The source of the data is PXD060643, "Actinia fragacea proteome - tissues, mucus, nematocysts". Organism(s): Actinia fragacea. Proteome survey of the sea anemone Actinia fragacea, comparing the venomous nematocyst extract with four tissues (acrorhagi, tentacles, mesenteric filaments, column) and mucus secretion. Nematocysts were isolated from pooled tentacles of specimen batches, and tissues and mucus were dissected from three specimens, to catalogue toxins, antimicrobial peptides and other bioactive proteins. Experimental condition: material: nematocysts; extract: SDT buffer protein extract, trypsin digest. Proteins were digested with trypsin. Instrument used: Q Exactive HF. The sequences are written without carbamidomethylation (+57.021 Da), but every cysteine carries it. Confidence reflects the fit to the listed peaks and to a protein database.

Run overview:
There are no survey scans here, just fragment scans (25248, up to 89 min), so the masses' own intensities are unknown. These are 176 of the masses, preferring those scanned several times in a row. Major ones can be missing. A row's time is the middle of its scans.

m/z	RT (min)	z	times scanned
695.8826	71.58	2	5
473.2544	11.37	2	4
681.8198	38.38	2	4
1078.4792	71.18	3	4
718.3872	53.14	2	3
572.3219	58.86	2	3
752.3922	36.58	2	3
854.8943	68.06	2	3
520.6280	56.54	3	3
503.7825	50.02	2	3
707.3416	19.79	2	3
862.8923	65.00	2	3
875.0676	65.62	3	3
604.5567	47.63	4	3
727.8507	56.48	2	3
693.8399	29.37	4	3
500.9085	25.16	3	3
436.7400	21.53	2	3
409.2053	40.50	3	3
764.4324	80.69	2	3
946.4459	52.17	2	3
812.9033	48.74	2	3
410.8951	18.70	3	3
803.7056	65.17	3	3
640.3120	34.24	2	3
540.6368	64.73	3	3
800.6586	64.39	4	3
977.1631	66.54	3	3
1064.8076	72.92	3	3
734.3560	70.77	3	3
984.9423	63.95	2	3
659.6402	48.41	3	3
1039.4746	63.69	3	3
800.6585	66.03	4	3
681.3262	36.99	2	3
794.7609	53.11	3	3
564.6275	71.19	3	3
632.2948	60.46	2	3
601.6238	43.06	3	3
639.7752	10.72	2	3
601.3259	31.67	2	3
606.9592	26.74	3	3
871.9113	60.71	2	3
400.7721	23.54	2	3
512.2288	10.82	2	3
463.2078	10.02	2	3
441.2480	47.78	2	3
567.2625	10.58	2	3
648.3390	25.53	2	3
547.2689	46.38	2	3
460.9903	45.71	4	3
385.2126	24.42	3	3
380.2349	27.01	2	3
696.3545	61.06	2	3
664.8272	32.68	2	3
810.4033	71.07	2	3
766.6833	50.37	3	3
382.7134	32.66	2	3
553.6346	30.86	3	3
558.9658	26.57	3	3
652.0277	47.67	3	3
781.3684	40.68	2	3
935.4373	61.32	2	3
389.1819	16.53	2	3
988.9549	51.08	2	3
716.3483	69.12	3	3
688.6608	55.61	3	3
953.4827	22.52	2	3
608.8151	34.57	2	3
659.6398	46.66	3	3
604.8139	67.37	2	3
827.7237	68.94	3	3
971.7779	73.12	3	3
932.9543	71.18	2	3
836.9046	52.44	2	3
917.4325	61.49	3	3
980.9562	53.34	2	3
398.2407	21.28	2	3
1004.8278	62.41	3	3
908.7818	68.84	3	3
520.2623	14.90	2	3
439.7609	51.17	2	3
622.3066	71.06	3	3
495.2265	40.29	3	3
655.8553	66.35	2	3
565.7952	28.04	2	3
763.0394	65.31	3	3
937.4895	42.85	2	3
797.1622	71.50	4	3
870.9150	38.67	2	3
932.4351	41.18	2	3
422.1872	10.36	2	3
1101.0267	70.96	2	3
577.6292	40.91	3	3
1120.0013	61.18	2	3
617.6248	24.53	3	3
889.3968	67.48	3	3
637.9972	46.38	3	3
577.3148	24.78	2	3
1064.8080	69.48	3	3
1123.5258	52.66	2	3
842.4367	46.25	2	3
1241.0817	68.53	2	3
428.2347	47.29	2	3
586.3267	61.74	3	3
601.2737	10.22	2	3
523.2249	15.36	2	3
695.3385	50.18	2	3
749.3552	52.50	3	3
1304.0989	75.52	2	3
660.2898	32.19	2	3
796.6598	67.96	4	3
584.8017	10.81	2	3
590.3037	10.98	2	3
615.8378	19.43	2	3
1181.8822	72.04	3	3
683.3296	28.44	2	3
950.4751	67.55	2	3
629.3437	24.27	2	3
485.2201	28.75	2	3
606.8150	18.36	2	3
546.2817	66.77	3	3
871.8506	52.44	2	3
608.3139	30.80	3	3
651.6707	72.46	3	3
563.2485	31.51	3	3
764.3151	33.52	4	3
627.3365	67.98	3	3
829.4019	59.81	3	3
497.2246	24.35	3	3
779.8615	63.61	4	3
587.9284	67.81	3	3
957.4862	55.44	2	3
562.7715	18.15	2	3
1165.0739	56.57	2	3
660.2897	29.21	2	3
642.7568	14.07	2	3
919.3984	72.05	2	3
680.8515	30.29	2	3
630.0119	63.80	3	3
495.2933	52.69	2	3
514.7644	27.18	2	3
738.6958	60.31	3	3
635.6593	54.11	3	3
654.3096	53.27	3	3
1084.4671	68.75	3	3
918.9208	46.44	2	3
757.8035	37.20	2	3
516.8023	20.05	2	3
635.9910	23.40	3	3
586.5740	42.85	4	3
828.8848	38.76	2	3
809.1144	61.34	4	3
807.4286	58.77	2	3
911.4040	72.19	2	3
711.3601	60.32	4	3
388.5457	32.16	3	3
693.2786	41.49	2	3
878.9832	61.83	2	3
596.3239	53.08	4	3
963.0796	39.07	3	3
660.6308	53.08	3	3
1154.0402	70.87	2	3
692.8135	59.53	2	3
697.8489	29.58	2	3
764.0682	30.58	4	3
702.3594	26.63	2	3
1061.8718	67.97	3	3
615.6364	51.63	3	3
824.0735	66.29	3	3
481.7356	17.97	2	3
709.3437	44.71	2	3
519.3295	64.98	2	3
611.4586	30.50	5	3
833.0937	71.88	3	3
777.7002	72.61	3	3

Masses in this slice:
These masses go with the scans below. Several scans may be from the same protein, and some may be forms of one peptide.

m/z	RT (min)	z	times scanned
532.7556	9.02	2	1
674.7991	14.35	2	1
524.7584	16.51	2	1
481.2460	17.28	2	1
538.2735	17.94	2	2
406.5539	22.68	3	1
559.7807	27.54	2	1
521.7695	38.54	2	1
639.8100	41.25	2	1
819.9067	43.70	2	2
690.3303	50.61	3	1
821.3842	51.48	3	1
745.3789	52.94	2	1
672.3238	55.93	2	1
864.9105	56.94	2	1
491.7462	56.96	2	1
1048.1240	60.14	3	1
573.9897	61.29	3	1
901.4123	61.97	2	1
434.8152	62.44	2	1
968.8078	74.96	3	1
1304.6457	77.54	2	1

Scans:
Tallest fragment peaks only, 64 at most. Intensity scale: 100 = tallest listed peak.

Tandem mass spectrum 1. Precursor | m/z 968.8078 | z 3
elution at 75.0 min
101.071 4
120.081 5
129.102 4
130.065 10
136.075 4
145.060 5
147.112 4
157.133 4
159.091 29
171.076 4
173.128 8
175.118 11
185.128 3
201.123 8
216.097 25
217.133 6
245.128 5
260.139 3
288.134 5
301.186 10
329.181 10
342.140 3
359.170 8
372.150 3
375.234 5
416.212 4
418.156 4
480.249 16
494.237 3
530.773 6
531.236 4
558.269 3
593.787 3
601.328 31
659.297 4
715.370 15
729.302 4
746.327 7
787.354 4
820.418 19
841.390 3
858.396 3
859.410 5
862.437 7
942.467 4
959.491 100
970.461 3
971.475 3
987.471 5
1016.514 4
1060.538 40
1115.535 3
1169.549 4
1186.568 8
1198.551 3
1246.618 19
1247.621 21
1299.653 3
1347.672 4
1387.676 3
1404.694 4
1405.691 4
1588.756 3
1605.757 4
Putative peptide: SGAISSNELQQALSNGTWTPFNPETVR (0.99)
Source protein: Programmed cell death protein 6 (LOC116295867, A0A6P8HWF5, Actinia tenebrosa)
Peak assignments:
  175.118 y(1)
  375.234 y(3)
  601.328 y(5)
  715.370 y(6)
  862.437 y(7)
  959.491 y(8)
  480.249 y(8)++
  1060.538 y(9)
  530.773 y(9)++
  1246.618 y(10)
  1347.672 y(11)
  1404.694 y(12)
  1605.757 y(14)
  145.060 b(2)
  216.097 b(3)
  329.181 b(4)
  416.212 b(5)
  746.327 b(8)
  859.410 b(9)
  987.471 b(10)
  1115.535 b(11)
  1186.568 b(12)
  1299.653 b(13)
  942.467 y(8)-NH3
  729.302 b(8)-NH3
  1169.549 b(12)-NH3
  301.186 a(4)
  157.133 AI-CO internal
  173.128 IS-CO internal
  185.128 AI internal
  201.123 IS internal
  217.133 PF-CO internal
  245.128 PF internal
  260.139 TW-CO internal
  288.134 TW internal
  359.170 PFN internal
  418.156 SSNE internal
  101.071 imm(Q)
  120.081 imm(F)
  159.091 imm(W)
  1247.621 y(10) isotope
  1405.691 y(12) isotope

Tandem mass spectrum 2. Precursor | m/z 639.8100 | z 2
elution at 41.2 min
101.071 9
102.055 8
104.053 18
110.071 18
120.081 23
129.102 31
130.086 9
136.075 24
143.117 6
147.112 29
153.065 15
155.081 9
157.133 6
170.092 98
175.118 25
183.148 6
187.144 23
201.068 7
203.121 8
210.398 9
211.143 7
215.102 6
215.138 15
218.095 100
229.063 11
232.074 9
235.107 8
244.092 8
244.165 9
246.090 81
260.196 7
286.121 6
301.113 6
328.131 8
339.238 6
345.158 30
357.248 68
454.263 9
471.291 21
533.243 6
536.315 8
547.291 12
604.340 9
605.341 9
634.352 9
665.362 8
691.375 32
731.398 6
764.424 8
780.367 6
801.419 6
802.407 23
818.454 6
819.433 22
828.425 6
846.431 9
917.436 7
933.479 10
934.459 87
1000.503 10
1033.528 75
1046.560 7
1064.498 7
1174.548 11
Putative peptide: NMVDQGYNPLK (0.99)
Source protein: Angiotensin-converting enzyme (LOC116302489, A0A6P8IMP8, Actinia tenebrosa)
Peak assignments:
  147.112 y(1)
  260.196 y(2)
  357.248 y(3)
  471.291 y(4)
  634.352 y(5)
  691.375 y(6)
  819.433 y(7)
  934.459 y(8)
  1033.528 y(9)
  246.090 b(2)
  345.158 b(3)
  129.102 y(1)-H2O
  130.086 y(1)-NH3
  339.238 y(3)-H2O
  454.263 y(4)-NH3
  802.407 y(7)-NH3
  917.436 y(8)-NH3
  229.063 b(2)-NH3
  328.131 b(3)-NH3
  218.095 a(2)
  183.148 PL-CO internal
  211.143 PL internal
  215.102 VD internal
  244.092 DQ internal
  301.113 DQG internal
  101.071 imm(Q)
  104.053 imm(M)
  136.075 imm(Y)

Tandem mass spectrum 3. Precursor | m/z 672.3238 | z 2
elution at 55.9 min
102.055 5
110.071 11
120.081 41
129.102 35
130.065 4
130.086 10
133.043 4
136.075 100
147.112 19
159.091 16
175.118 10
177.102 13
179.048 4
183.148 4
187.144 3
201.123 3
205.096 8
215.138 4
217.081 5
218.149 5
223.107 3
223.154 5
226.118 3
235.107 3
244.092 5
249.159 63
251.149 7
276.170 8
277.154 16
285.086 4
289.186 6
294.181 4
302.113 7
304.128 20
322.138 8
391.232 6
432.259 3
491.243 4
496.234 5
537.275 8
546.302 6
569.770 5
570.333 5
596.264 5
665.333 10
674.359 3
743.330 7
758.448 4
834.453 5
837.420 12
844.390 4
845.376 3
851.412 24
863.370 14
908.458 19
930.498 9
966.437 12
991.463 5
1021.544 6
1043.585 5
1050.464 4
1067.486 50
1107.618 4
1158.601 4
Putative peptide: YITDWQNTFR (0.99)
Source protein: Programmed cell death protein 6 (LOC116295867, A0A6P8HWF5, Actinia tenebrosa)
Peak assignments:
  175.118 y(1)
  537.275 y(4)
  665.333 y(5)
  851.412 y(6)
  966.437 y(7)
  1067.486 y(8)
  277.154 b(2)
  1050.464 y(8)-NH3
  249.159 a(2)
  187.144 IT-CO internal
  215.138 IT internal
  217.081 TD internal
  302.113 DW internal
  120.081 imm(F)
  136.075 imm(Y)
  159.091 imm(W)

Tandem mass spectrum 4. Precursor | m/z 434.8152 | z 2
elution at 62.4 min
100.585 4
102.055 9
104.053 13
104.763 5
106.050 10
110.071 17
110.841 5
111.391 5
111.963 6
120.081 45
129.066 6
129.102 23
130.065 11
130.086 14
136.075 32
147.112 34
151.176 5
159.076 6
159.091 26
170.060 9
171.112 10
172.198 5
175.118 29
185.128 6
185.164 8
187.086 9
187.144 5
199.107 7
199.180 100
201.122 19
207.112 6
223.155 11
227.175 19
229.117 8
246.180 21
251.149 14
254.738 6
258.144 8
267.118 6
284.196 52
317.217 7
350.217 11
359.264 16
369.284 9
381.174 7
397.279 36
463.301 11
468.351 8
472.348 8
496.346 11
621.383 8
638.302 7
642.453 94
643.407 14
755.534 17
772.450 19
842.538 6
Putative peptide: IIGLLLVK (0.99)
Source protein: DUF21 domain-containing protein At4g33700-like (LOC116287393, A0A6P8HB75, Actinia tenebrosa)
Peak assignments:
  147.112 y(1)
  246.180 y(2)
  359.264 y(3)
  472.348 y(4)
  642.453 y(6)
  755.534 y(7)
  227.175 b(2)
  284.196 b(3)
  397.279 b(4)
  129.102 y(1)-H2O
  130.086 y(1)-NH3
  199.180 a(2)
  369.284 a(4)
  171.112 IG internal

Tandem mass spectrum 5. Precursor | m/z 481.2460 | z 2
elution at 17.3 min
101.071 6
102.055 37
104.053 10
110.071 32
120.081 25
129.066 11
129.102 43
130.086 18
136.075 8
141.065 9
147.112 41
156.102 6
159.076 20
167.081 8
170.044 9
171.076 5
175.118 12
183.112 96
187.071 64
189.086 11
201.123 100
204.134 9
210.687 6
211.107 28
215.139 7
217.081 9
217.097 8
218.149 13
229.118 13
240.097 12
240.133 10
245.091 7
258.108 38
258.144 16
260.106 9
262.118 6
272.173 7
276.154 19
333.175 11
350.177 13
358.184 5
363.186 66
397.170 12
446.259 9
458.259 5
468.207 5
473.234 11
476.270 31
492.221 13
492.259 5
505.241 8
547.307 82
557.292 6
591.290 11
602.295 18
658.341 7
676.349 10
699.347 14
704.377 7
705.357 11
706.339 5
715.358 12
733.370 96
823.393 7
Putative peptide: EVGEALSEK (0.99)
Source protein: alcohol dehydrogenase (NADP(+)) (LOC116290956, A0A6P8HG52, Actinia tenebrosa)
Peak assignments:
  147.112 y(1)
  276.154 y(2)
  363.186 y(3)
  476.270 y(4)
  547.307 y(5)
  676.349 y(6)
  733.370 y(7)
  229.118 b(2)
  129.102 y(1)-H2O
  130.086 y(1)-NH3
  458.259 y(4)-H2O
  658.341 y(6)-H2O
  715.358 y(7)-H2O
  358.184 y(7)-H2O++
  211.107 b(2)-H2O
  397.170 b(4)-H2O
  468.207 b(5)-H2O
  102.055 a(1)
  201.123 a(2)
  258.144 a(3)
  159.076 GE-CO internal
  187.071 GE internal
  189.086 SE-CO internal
  217.081 SE internal
  240.097 GEA-H2O internal
  258.108 GEA internal

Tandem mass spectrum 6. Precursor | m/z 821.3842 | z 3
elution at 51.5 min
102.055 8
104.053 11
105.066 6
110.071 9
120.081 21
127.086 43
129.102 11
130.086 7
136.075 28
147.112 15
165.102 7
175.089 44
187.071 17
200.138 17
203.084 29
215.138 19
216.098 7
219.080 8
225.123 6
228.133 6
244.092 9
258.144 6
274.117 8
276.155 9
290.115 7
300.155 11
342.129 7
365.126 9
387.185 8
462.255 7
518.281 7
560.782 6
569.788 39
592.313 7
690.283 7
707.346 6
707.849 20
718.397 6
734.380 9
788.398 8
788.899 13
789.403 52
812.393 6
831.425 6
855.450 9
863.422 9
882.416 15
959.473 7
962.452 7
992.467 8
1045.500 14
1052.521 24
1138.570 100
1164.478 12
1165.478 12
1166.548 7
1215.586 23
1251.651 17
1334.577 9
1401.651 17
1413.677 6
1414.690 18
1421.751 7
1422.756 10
Putative peptide: AMSSYNEEEGLIPADHTVLEEK (0.90)
Source protein: LOW QUALITY PROTEIN: laccase domain-containing protein 1-like (LOC116287254, A0A6P8H2V7, Actinia tenebrosa)
Peak assignments:
  147.112 y(1)
  276.155 y(2)
  518.281 y(4)
  718.397 y(6)
  855.450 y(7)
  1138.570 y(10)
  569.788 y(10)++
  1251.651 y(11)
  1421.751 y(13)
  203.084 b(2)
  290.115 b(3)
  129.102 y(1)-H2O
  130.086 y(1)-NH3
  258.144 y(2)-H2O
  387.185 y(3)-H2O
  560.782 y(10)-H2O++
  831.425 y(15)-H2O++
  175.089 a(2)
  300.155 EGL internal
  102.055 imm(E)
  104.053 imm(M)
  110.071 imm(H)
  136.075 imm(Y)
  1422.756 y(13) isotope

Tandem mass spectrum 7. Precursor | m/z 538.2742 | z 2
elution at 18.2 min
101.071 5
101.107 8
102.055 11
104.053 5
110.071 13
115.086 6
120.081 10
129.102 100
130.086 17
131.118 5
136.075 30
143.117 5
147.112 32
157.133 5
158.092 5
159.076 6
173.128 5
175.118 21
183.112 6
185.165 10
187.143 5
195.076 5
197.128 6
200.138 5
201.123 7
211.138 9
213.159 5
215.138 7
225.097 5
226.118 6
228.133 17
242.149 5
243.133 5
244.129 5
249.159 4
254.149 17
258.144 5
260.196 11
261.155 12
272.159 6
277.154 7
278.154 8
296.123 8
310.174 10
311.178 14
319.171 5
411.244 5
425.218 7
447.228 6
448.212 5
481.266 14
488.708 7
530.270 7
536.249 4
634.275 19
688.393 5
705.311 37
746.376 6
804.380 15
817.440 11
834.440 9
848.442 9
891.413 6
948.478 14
Putative peptide: ASLVAGEESGR (0.99)
Source protein: Protein arginine N-methyltransferase 5 (LOC116300376, A0A6P8IC82, Actinia tenebrosa)
Peak assignments:
  175.118 y(1)
  319.171 y(3)
  448.212 y(4)
  634.275 y(6)
  705.311 y(7)
  804.380 y(8)
  159.076 b(2)
  272.159 b(3)
  158.092 y(1)-NH3
  254.149 b(3)-H2O
  102.055 imm(E)

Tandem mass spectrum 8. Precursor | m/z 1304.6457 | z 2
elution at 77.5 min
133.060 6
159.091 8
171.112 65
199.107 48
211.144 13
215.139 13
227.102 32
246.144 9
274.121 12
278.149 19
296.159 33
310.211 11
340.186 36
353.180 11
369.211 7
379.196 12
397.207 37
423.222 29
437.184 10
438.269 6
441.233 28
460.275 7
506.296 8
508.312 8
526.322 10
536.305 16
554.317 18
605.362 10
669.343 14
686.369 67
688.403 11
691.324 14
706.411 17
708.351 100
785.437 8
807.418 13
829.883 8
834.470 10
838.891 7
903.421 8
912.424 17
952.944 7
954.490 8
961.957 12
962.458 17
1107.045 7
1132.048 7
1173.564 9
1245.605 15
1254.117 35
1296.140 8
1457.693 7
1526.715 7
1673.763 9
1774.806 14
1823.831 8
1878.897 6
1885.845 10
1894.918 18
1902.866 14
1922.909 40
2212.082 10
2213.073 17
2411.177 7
Putative peptide: no peptide assigned

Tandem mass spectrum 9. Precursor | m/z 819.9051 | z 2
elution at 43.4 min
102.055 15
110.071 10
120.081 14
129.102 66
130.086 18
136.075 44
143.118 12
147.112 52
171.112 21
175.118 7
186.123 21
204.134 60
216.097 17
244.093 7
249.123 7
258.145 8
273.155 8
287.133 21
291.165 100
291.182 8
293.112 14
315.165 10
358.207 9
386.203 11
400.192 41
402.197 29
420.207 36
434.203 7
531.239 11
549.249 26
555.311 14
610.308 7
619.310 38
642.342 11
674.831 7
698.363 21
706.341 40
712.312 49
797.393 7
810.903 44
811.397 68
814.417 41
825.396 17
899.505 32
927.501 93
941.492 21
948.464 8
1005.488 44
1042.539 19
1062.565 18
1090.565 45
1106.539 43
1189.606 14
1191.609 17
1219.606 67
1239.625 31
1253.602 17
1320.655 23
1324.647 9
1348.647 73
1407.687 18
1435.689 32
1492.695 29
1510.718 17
Putative peptide: VASGAFTGEISPEM(+15.99)VK (0.99)
Source protein: Triosephosphate isomerase (LOC116304410, A0A6P8IS64, Actinia tenebrosa)
Peak assignments:
  147.112 y(1)
  619.310 y(5)
  706.341 y(6)
  948.464 y(8)
  1005.488 y(9)
  1106.539 y(10)
  1253.602 y(11)
  1324.647 y(12)
  171.112 b(2)
  258.145 b(3)
  315.165 b(4)
  386.203 b(5)
  1492.695 b(15)
  129.102 y(1)-H2O
  130.086 y(1)-NH3
  555.311 y(5)-CH4SO
  642.342 y(6)-CH4SO
  941.492 y(9)-CH4SO
  1042.539 y(10)-CH4SO
  1189.606 y(11)-CH4SO
  143.118 a(2)
  358.207 a(5)
  810.903 prec-H2O++
  216.097 ASG internal
  287.133 ASGA internal
  102.055 imm(E)
  120.081 imm(F)

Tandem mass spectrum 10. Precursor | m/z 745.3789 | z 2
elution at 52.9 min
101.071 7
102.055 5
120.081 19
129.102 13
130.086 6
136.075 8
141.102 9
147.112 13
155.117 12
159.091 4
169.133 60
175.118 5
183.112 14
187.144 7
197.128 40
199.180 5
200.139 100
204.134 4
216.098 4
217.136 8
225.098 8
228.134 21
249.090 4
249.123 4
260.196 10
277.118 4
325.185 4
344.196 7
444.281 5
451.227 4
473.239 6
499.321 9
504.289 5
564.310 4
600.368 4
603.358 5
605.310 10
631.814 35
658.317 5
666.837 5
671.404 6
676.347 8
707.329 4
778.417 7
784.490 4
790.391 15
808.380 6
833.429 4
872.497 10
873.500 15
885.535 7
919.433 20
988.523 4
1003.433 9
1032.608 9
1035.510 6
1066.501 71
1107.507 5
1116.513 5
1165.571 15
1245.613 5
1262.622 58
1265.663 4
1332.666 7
Putative peptide: none found

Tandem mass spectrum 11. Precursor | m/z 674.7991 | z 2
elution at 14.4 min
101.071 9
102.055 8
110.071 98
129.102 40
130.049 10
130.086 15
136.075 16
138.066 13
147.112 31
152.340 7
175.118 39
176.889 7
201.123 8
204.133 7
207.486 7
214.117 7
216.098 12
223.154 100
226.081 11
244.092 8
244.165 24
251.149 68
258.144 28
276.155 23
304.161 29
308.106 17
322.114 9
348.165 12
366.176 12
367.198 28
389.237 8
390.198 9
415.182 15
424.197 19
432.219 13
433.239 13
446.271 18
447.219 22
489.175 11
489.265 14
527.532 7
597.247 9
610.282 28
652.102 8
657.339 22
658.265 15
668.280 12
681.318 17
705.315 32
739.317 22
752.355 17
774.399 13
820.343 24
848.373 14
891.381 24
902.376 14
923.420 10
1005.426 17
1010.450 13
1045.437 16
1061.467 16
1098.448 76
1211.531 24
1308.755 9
Putative peptide: HIDCAAAYGNEK (0.99)
Source protein: alcohol dehydrogenase (NADP(+)) (LOC116290956, A0A6P8HG52, Actinia tenebrosa)
Peak assignments:
  147.112 y(1)
  276.155 y(2)
  390.198 y(3)
  447.219 y(4)
  610.282 y(5)
  681.318 y(6)
  752.355 y(7)
  1098.448 y(10)
  1211.531 y(11)
  251.149 b(2)
  366.176 b(3)
  597.247 b(5)
  668.280 b(6)
  739.317 b(7)
  902.376 b(8)
  129.102 y(1)-H2O
  130.086 y(1)-NH3
  258.144 y(2)-H2O
  348.165 b(3)-H2O
  223.154 a(2)
  214.117 AAA internal
  216.098 NE-CO internal
  226.081 NE-H2O internal
  244.092 NE internal
  102.055 imm(E)
  110.071 imm(H)
  136.075 imm(Y)

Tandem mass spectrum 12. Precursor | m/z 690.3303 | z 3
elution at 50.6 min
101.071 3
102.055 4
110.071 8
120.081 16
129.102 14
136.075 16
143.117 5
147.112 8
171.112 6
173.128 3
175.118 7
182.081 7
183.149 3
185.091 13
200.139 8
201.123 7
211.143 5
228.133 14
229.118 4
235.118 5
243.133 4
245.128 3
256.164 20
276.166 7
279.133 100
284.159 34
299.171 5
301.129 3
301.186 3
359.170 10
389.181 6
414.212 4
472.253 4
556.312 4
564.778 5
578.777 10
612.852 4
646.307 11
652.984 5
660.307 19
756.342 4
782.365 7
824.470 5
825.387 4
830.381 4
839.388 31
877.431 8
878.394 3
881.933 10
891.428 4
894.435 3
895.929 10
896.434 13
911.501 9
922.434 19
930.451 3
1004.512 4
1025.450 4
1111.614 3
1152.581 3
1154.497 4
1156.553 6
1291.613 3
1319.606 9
Putative peptide: EVVRDEGHPHYPFNIPY (0.90)
Source protein: alcohol dehydrogenase (NADP(+)) (LOC116290956, A0A6P8HG52, Actinia tenebrosa)
Peak assignments:
  182.081 y(1)
  279.133 y(2)
  229.118 b(2)
  922.434 b(8)
  1156.553 b(10)
  578.777 b(10)++
  1319.606 b(11)
  660.307 b(11)++
  782.365 b(13)++
  839.388 b(14)++
  895.929 b(15)++
  830.381 b(14)-H2O++
  102.055 a(1)
  201.123 a(2)
  894.435 a(8)
  1291.613 a(11)
  183.149 IP-CO internal
  200.139 NI-CO internal
  211.143 IP internal
  228.133 NI internal
  235.118 HP internal
  245.128 PF internal
  301.129 HY internal
  359.170 PFN internal
  472.253 PFNI internal
  756.342 PHYPFN internal
  110.071 imm(H)
  120.081 imm(F)
  136.075 imm(Y)
  896.434 b(15)++ isotope

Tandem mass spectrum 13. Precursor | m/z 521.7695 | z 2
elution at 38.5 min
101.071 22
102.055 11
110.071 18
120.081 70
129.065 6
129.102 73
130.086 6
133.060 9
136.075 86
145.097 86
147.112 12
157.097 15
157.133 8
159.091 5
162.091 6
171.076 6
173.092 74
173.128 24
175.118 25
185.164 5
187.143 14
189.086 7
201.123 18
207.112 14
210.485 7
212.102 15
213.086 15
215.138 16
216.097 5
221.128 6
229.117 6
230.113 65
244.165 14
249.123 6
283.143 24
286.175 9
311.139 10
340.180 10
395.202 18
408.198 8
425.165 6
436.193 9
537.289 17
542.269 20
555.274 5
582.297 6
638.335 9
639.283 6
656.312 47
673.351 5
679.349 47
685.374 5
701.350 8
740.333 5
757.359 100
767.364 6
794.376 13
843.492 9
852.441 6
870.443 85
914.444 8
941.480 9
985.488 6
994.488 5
Putative peptide: TALTNFGYR (0.99)
Source protein: Programmed cell death protein 6 (LOC116295867, A0A6P8HWF5, Actinia tenebrosa)
Peak assignments:
  175.118 y(1)
  395.202 y(3)
  542.269 y(4)
  656.312 y(5)
  757.359 y(6)
  870.443 y(7)
  941.480 y(8)
  173.092 b(2)
  286.175 b(3)
  639.283 y(5)-NH3
  740.333 y(6)-NH3
  852.441 y(7)-H2O
  145.097 a(2)
  187.143 LT-CO internal
  215.138 LT internal
  216.097 TN internal
  120.081 imm(F)
  136.075 imm(Y)

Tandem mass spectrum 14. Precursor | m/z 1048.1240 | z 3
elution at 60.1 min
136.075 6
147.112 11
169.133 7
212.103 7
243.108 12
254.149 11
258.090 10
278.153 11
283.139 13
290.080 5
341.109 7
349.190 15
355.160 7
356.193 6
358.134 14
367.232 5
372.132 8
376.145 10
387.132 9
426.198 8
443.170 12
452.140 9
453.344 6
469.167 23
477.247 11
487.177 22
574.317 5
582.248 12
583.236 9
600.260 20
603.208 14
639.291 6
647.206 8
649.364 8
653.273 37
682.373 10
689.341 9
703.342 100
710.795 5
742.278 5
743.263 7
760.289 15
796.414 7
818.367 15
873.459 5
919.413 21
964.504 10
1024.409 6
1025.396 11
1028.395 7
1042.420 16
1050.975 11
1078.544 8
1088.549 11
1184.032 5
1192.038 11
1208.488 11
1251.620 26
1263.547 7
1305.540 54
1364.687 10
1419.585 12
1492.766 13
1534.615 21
Putative peptide: EDNQICPNAPVGLTVDNPCETDPEQAMK (0.90)
Source protein: Cell wall protein IFF6-like (LOC116299667, A0A6P8IAK3, Actinia tenebrosa)
Peak assignments:
  147.112 y(1)
  278.153 y(2)
  349.190 y(3)
  477.247 y(4)
  703.342 y(6)
  818.367 y(7)
  919.413 y(8)
  1208.488 y(10)
  1305.540 y(11)
  653.273 y(11)++
  1419.585 y(12)
  1534.615 y(13)
  1050.975 y(19)++
  1192.038 y(22)++
  487.177 b(4)
  600.260 b(5)
  760.289 b(6)
  1042.420 b(9)
  1263.547 y(23)-NH3++
  341.109 b(3)-H2O
  469.167 b(4)-H2O
  582.248 b(5)-H2O
  583.236 b(5)-NH3
  742.278 b(6)-H2O
  743.263 b(6)-NH3
  1024.409 b(9)-H2O
  1025.396 b(9)-NH3
  212.103 PN internal
  243.108 NQ internal
  254.149 PVG internal
  258.090 CP internal
  283.139 PNA internal
  290.080 CE internal
  355.160 PEQ internal
  356.193 NQI internal
  358.134 DNQ internal
  367.232 PVGL internal
  372.132 CPN internal
  387.132 PCE internal
  426.198 VDNP internal
  443.170 CPNA internal
  603.208 PCETD internal

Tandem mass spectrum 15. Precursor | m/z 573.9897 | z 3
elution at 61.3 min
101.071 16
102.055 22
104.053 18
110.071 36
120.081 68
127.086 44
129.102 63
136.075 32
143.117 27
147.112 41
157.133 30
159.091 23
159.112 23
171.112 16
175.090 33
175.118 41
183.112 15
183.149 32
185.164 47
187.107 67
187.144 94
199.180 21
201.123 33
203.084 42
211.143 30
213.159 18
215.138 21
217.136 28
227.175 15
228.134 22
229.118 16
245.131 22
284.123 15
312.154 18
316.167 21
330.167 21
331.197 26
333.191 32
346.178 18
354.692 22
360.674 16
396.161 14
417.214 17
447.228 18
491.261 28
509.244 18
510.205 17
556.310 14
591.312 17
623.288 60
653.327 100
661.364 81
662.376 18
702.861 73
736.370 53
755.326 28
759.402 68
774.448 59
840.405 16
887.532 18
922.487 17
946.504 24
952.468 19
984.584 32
Putative peptide: LNSGHNIPLLGLGTWK (0.99)
Source protein: alcohol dehydrogenase (NADP(+)) (LOC116290956, A0A6P8HG52, Actinia tenebrosa)
Peak assignments:
  147.112 y(1)
  333.191 y(2)
  491.261 y(4)
  661.364 y(6)
  774.448 y(7)
  887.532 y(8)
  984.584 y(9)
  228.134 b(2)
  509.244 b(5)
  623.288 b(6)
  736.370 b(7)
  417.214 b(8)++
  946.504 b(9)
  129.102 y(1)-H2O
  316.167 y(2)-NH3
  396.161 NSGH internal
  110.071 imm(H)
  159.091 imm(W)

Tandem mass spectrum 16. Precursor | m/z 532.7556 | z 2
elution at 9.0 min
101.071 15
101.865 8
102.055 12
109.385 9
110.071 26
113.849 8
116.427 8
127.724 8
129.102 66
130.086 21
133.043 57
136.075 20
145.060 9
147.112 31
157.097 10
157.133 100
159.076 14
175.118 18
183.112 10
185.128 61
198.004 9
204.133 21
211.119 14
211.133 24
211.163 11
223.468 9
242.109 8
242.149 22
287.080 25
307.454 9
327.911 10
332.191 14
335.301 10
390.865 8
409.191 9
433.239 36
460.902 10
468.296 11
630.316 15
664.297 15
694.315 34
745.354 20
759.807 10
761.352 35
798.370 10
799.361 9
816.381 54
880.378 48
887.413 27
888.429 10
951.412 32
Putative peptide: LAGENM(+15.99)TGAGK (0.99)
Source protein: Apoptosis-inducing factor 1, mitochondrial-like (LOC116299883, A0A6P8I7A9, Actinia tenebrosa)
Peak assignments:
  147.112 y(1)
  204.133 y(2)
  332.191 y(4)
  433.239 y(5)
  694.315 y(7)
  880.378 y(9)
  951.412 y(10)
  185.128 b(2)
  242.149 b(3)
  129.102 y(1)-H2O
  130.086 y(1)-NH3
  630.316 y(7)-CH4SO
  816.381 y(9)-CH4SO
  887.413 y(10)-CH4SO
  157.133 a(2)
  102.055 imm(E)

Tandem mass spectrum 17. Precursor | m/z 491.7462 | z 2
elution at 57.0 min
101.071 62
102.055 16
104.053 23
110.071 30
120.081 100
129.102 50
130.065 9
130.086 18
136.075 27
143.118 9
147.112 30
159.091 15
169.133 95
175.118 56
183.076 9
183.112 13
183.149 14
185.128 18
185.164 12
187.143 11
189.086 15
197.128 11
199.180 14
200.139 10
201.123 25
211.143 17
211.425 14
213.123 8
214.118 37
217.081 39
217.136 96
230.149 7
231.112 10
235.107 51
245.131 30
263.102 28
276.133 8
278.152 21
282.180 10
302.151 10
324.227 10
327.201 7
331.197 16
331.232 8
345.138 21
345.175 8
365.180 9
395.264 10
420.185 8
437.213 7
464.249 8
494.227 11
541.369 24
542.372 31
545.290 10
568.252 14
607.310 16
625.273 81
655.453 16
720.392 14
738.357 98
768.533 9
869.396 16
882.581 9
Putative peptide: LMIGMFDR (0.99)
Source protein: Programmed cell death protein 6 (LOC116295867, A0A6P8HWF5, Actinia tenebrosa)
Peak assignments:
  175.118 y(1)
  437.213 y(3)
  568.252 y(4)
  625.273 y(5)
  738.357 y(6)
  869.396 y(7)
  245.131 b(2)
  420.185 y(3)-NH3
  217.136 a(2)
  302.151 MIG internal
  104.053 imm(M)
  120.081 imm(F)

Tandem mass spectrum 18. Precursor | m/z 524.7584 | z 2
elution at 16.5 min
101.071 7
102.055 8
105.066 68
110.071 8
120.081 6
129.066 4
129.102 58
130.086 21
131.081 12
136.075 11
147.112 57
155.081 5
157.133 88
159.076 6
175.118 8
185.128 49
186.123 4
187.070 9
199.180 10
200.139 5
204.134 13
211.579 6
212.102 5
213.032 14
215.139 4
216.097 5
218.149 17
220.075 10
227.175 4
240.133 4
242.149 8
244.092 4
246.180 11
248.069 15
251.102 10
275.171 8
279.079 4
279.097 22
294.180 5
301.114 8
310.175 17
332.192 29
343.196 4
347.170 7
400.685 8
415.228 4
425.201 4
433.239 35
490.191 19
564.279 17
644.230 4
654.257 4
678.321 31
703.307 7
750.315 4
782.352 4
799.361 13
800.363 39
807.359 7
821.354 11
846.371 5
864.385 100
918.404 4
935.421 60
Compared with scan 16, this peptide measures about 15.99 Da lighter. Shared peaks include that scan's b(2), b(3), y(1), y(2), y(4) and y(5). Moved by the same mass: scan 16's y(7) to 678.321, y(9) to 864.385, y(10) to 935.421.
Putative peptide: LAGENMTGAGK (0.99)
Source protein: Apoptosis-inducing factor 1, mitochondrial-like (LOC116299883, A0A6P8I7A9, Actinia tenebrosa)
Peak assignments:
  147.112 y(1)
  204.134 y(2)
  275.171 y(3)
  332.192 y(4)
  433.239 y(5)
  564.279 y(6)
  678.321 y(7)
  807.359 y(8)
  864.385 y(9)
  935.421 y(10)
  185.128 b(2)
  242.149 b(3)
  129.102 y(1)-H2O
  130.086 y(1)-NH3
  186.123 y(2)-H2O
  415.228 y(5)-H2O
  846.371 y(9)-H2O
  157.133 a(2)
  101.071 AG-CO internal
  129.066 AG internal
  131.081 TG-CO internal
  159.076 TG internal
  187.070 GE internal
  216.097 EN-CO internal
  244.092 EN internal
  301.114 GEN internal
  102.055 imm(E)

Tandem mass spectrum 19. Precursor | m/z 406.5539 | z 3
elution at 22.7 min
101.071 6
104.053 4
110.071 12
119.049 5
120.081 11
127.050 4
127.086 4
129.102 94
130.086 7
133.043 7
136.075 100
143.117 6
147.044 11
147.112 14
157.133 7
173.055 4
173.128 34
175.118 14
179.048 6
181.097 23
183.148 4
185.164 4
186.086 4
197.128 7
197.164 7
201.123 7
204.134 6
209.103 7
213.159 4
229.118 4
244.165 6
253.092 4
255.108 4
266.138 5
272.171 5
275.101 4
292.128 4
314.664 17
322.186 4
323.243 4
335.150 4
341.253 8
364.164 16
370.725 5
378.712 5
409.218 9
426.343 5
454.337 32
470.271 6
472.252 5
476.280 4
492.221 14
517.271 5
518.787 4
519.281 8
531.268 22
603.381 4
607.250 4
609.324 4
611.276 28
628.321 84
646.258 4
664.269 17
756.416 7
Putative peptide: YQGIKPPVCR (0.99)
Source protein: Angiotensin-converting enzyme (LOC116302489, A0A6P8IMP8, Actinia tenebrosa)
Peak assignments:
  175.118 y(1)
  335.150 y(2)
  531.268 y(4)
  266.138 y(4)++
  628.321 y(5)
  314.664 y(5)++
  756.416 y(6)
  378.712 y(6)++
  292.128 b(2)
  519.281 y(9)-NH3++
  275.101 b(2)-NH3
  609.324 prec++
  101.071 imm(Q)
  133.043 imm(C(cam))
  136.075 imm(Y)
Likely interfering peptide: KLVIVGDGACGK/3 at m/z 406.23, with y(1) 147.112, y(2) 204.134, b(3) 341.253, y(3) 364.164, b(4) 454.337, y(5) 492.221, y(6) 607.250, y(7) 664.269

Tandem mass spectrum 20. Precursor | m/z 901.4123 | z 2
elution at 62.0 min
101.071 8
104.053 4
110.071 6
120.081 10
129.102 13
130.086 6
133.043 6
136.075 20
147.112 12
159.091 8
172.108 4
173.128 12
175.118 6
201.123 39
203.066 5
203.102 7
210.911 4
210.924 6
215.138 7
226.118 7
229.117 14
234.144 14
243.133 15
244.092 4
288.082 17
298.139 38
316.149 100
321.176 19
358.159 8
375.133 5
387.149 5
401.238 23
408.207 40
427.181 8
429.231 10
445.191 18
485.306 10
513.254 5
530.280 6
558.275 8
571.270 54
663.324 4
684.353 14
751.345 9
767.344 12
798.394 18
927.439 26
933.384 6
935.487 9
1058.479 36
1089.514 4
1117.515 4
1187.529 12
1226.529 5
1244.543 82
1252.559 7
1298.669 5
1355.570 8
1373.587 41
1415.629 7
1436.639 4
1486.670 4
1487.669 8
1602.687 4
Putative peptide: LSDLEGEMENIYSSSK (0.99)
Source protein: Angiotensin-converting enzyme (LOC116302489, A0A6P8IMP8, Actinia tenebrosa)
Peak assignments:
  147.112 y(1)
  234.144 y(2)
  321.176 y(3)
  408.207 y(4)
  571.270 y(5)
  684.353 y(6)
  798.394 y(7)
  927.439 y(8)
  1058.479 y(9)
  1187.529 y(10)
  1244.543 y(11)
  1373.587 y(12)
  1486.670 y(13)
  201.123 b(2)
  316.149 b(3)
  429.231 b(4)
  558.275 b(5)
  129.102 y(1)-H2O
  130.086 y(1)-NH3
  1226.529 y(11)-H2O
  1355.570 y(12)-H2O
  298.139 b(3)-H2O
  173.128 a(2)
  401.238 a(4)
  530.280 a(5)
  203.066 SD internal
  215.138 LE-CO internal
  229.117 DL internal
  243.133 LE internal
  244.092 EN internal
  358.159 DLE internal
  375.133 MEN internal
  445.191 SDLE internal
  104.053 imm(M)
  136.075 imm(Y)
  1487.669 y(13) isotope

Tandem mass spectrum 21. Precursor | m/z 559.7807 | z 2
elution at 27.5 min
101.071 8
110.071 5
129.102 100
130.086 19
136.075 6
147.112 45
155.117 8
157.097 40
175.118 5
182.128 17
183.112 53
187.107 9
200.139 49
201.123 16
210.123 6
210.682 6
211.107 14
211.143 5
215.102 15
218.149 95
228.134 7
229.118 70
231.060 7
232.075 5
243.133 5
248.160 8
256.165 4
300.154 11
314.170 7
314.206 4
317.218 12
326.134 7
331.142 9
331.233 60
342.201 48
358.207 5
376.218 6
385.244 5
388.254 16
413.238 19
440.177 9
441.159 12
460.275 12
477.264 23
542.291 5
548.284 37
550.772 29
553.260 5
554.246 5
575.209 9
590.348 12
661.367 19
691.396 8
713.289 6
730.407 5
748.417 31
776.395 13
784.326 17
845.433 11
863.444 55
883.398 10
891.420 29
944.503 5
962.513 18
Putative peptide: QVDDICAVAK (0.99)
Source protein: alcohol dehydrogenase (NADP(+)) (LOC116290956, A0A6P8HG52, Actinia tenebrosa)
Peak assignments:
  147.112 y(1)
  218.149 y(2)
  317.218 y(3)
  388.254 y(4)
  548.284 y(5)
  661.367 y(6)
  776.395 y(7)
  891.420 y(8)
  228.134 b(2)
  129.102 y(1)-H2O
  130.086 y(1)-NH3
  201.123 y(2)-NH3
  210.123 b(2)-H2O
  211.107 b(2)-NH3
  326.134 b(3)-NH3
  440.177 b(4)-H2O
  441.159 b(4)-NH3
  553.260 b(5)-H2O
  554.246 b(5)-NH3
  713.289 b(6)-H2O
  784.326 b(7)-H2O
  883.398 b(8)-H2O
  101.071 a(1)
  200.139 a(2)
  550.772 prec-H2O++
  331.142 CAV internal

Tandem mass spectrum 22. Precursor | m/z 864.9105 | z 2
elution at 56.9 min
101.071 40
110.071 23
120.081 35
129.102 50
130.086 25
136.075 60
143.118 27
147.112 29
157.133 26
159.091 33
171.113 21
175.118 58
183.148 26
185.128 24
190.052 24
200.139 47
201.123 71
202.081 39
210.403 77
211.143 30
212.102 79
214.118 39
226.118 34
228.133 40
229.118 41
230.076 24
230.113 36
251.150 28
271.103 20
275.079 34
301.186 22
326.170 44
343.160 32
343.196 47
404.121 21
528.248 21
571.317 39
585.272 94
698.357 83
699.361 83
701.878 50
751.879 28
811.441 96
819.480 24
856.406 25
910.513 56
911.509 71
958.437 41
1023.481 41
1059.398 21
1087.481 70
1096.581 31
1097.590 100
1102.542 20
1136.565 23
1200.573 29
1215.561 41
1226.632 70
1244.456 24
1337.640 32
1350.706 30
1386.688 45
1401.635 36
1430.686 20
Putative peptide: DLDCEWVILGHSER (0.90)
Source protein: Triosephosphate isomerase (LOC116304410, A0A6P8IS64, Actinia tenebrosa)
Peak assignments:
  175.118 y(1)
  528.248 y(4)
  585.272 y(5)
  698.357 y(6)
  811.441 y(7)
  910.513 y(8)
  1096.581 y(9)
  229.118 b(2)
  201.123 a(2)
  110.071 imm(H)
  159.091 imm(W)

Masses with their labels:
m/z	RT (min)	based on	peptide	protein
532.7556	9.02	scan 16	LAGENM(+15.99)TGAGK	Apoptosis-inducing factor 1, mitochondrial-like (A0A6P8I7A9)
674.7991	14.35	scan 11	HIDCAAAYGNEK	alcohol dehydrogenase (NADP(+)) (A0A6P8HG52)
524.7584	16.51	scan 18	LAGENMTGAGK	Apoptosis-inducing factor 1, mitochondrial-like (A0A6P8I7A9)
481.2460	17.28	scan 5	EVGEALSEK	alcohol dehydrogenase (NADP(+)) (A0A6P8HG52)
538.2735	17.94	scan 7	ASLVAGEESGR	Protein arginine N-methyltransferase 5 (A0A6P8IC82)
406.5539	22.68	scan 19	YQGIKPPVCR	Angiotensin-converting enzyme (A0A6P8IMP8)
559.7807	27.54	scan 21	QVDDICAVAK	alcohol dehydrogenase (NADP(+)) (A0A6P8HG52)
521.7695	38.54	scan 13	TALTNFGYR	Programmed cell death protein 6 (A0A6P8HWF5)
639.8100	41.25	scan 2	NMVDQGYNPLK	Angiotensin-converting enzyme (A0A6P8IMP8)
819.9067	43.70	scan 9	VASGAFTGEISPEM(+15.99)VK	Triosephosphate isomerase (A0A6P8IS64)
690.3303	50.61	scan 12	EVVRDEGHPHYPFNIPY	alcohol dehydrogenase (NADP(+)) (A0A6P8HG52)
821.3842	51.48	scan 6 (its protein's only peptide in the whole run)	AMSSYNEEEGLIPADHTVLEEK	LOW QUALITY PROTEIN: laccase domain-containing protein 1-like (A0A6P8H2V7) (rests on one peptide)
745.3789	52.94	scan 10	unlabelled	-
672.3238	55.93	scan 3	YITDWQNTFR	Programmed cell death protein 6 (A0A6P8HWF5)
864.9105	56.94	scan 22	DLDCEWVILGHSER	Triosephosphate isomerase (A0A6P8IS64)
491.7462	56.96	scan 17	LMIGMFDR	Programmed cell death protein 6 (A0A6P8HWF5)
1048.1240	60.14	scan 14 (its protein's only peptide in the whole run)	EDNQICPNAPVGLTVDNPCETDPEQAMK	Cell wall protein IFF6-like (A0A6P8IAK3) (rests on one peptide)
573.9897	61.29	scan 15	LNSGHNIPLLGLGTWK	alcohol dehydrogenase (NADP(+)) (A0A6P8HG52)
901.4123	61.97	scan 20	LSDLEGEMENIYSSSK	Angiotensin-converting enzyme (A0A6P8IMP8)
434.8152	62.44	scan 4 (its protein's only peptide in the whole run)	IIGLLLVK	DUF21 domain-containing protein At4g33700-like (A0A6P8HB75) (rests on one peptide)
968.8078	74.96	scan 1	SGAISSNELQQALSNGTWTPFNPETVR	Programmed cell death protein 6 (A0A6P8HWF5)
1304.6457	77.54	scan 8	unlabelled	-

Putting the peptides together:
- Scans 1, 3, 13 and 17: 4 peptides of Programmed cell death protein 6 (LOC116295867, A0A6P8HWF5, Actinia tenebrosa). These scans cover residues 34-68, 85-94 and 111-119 of its 186 residues.
- Scans 2, 19 and 20: 3 peptides of Angiotensin-converting enzyme (LOC116302489, A0A6P8IMP8, Actinia tenebrosa). These scans cover residues 146-161, 313-323 and 500-509 of its 660 residues.
- Scans 5, 11, 12, 15 and 21: 5 peptides of alcohol dehydrogenase (NADP(+)) (LOC116290956, A0A6P8HG52, Actinia tenebrosa). These scans cover residues 5-20, 40-60, 162-171 and 303-319 of its 319 residues.
- Scans 9 and 22: 2 peptides of Triosephosphate isomerase (LOC116304410, A0A6P8IS64, Actinia tenebrosa). These scans cover residues 68-97 of its 247 residues.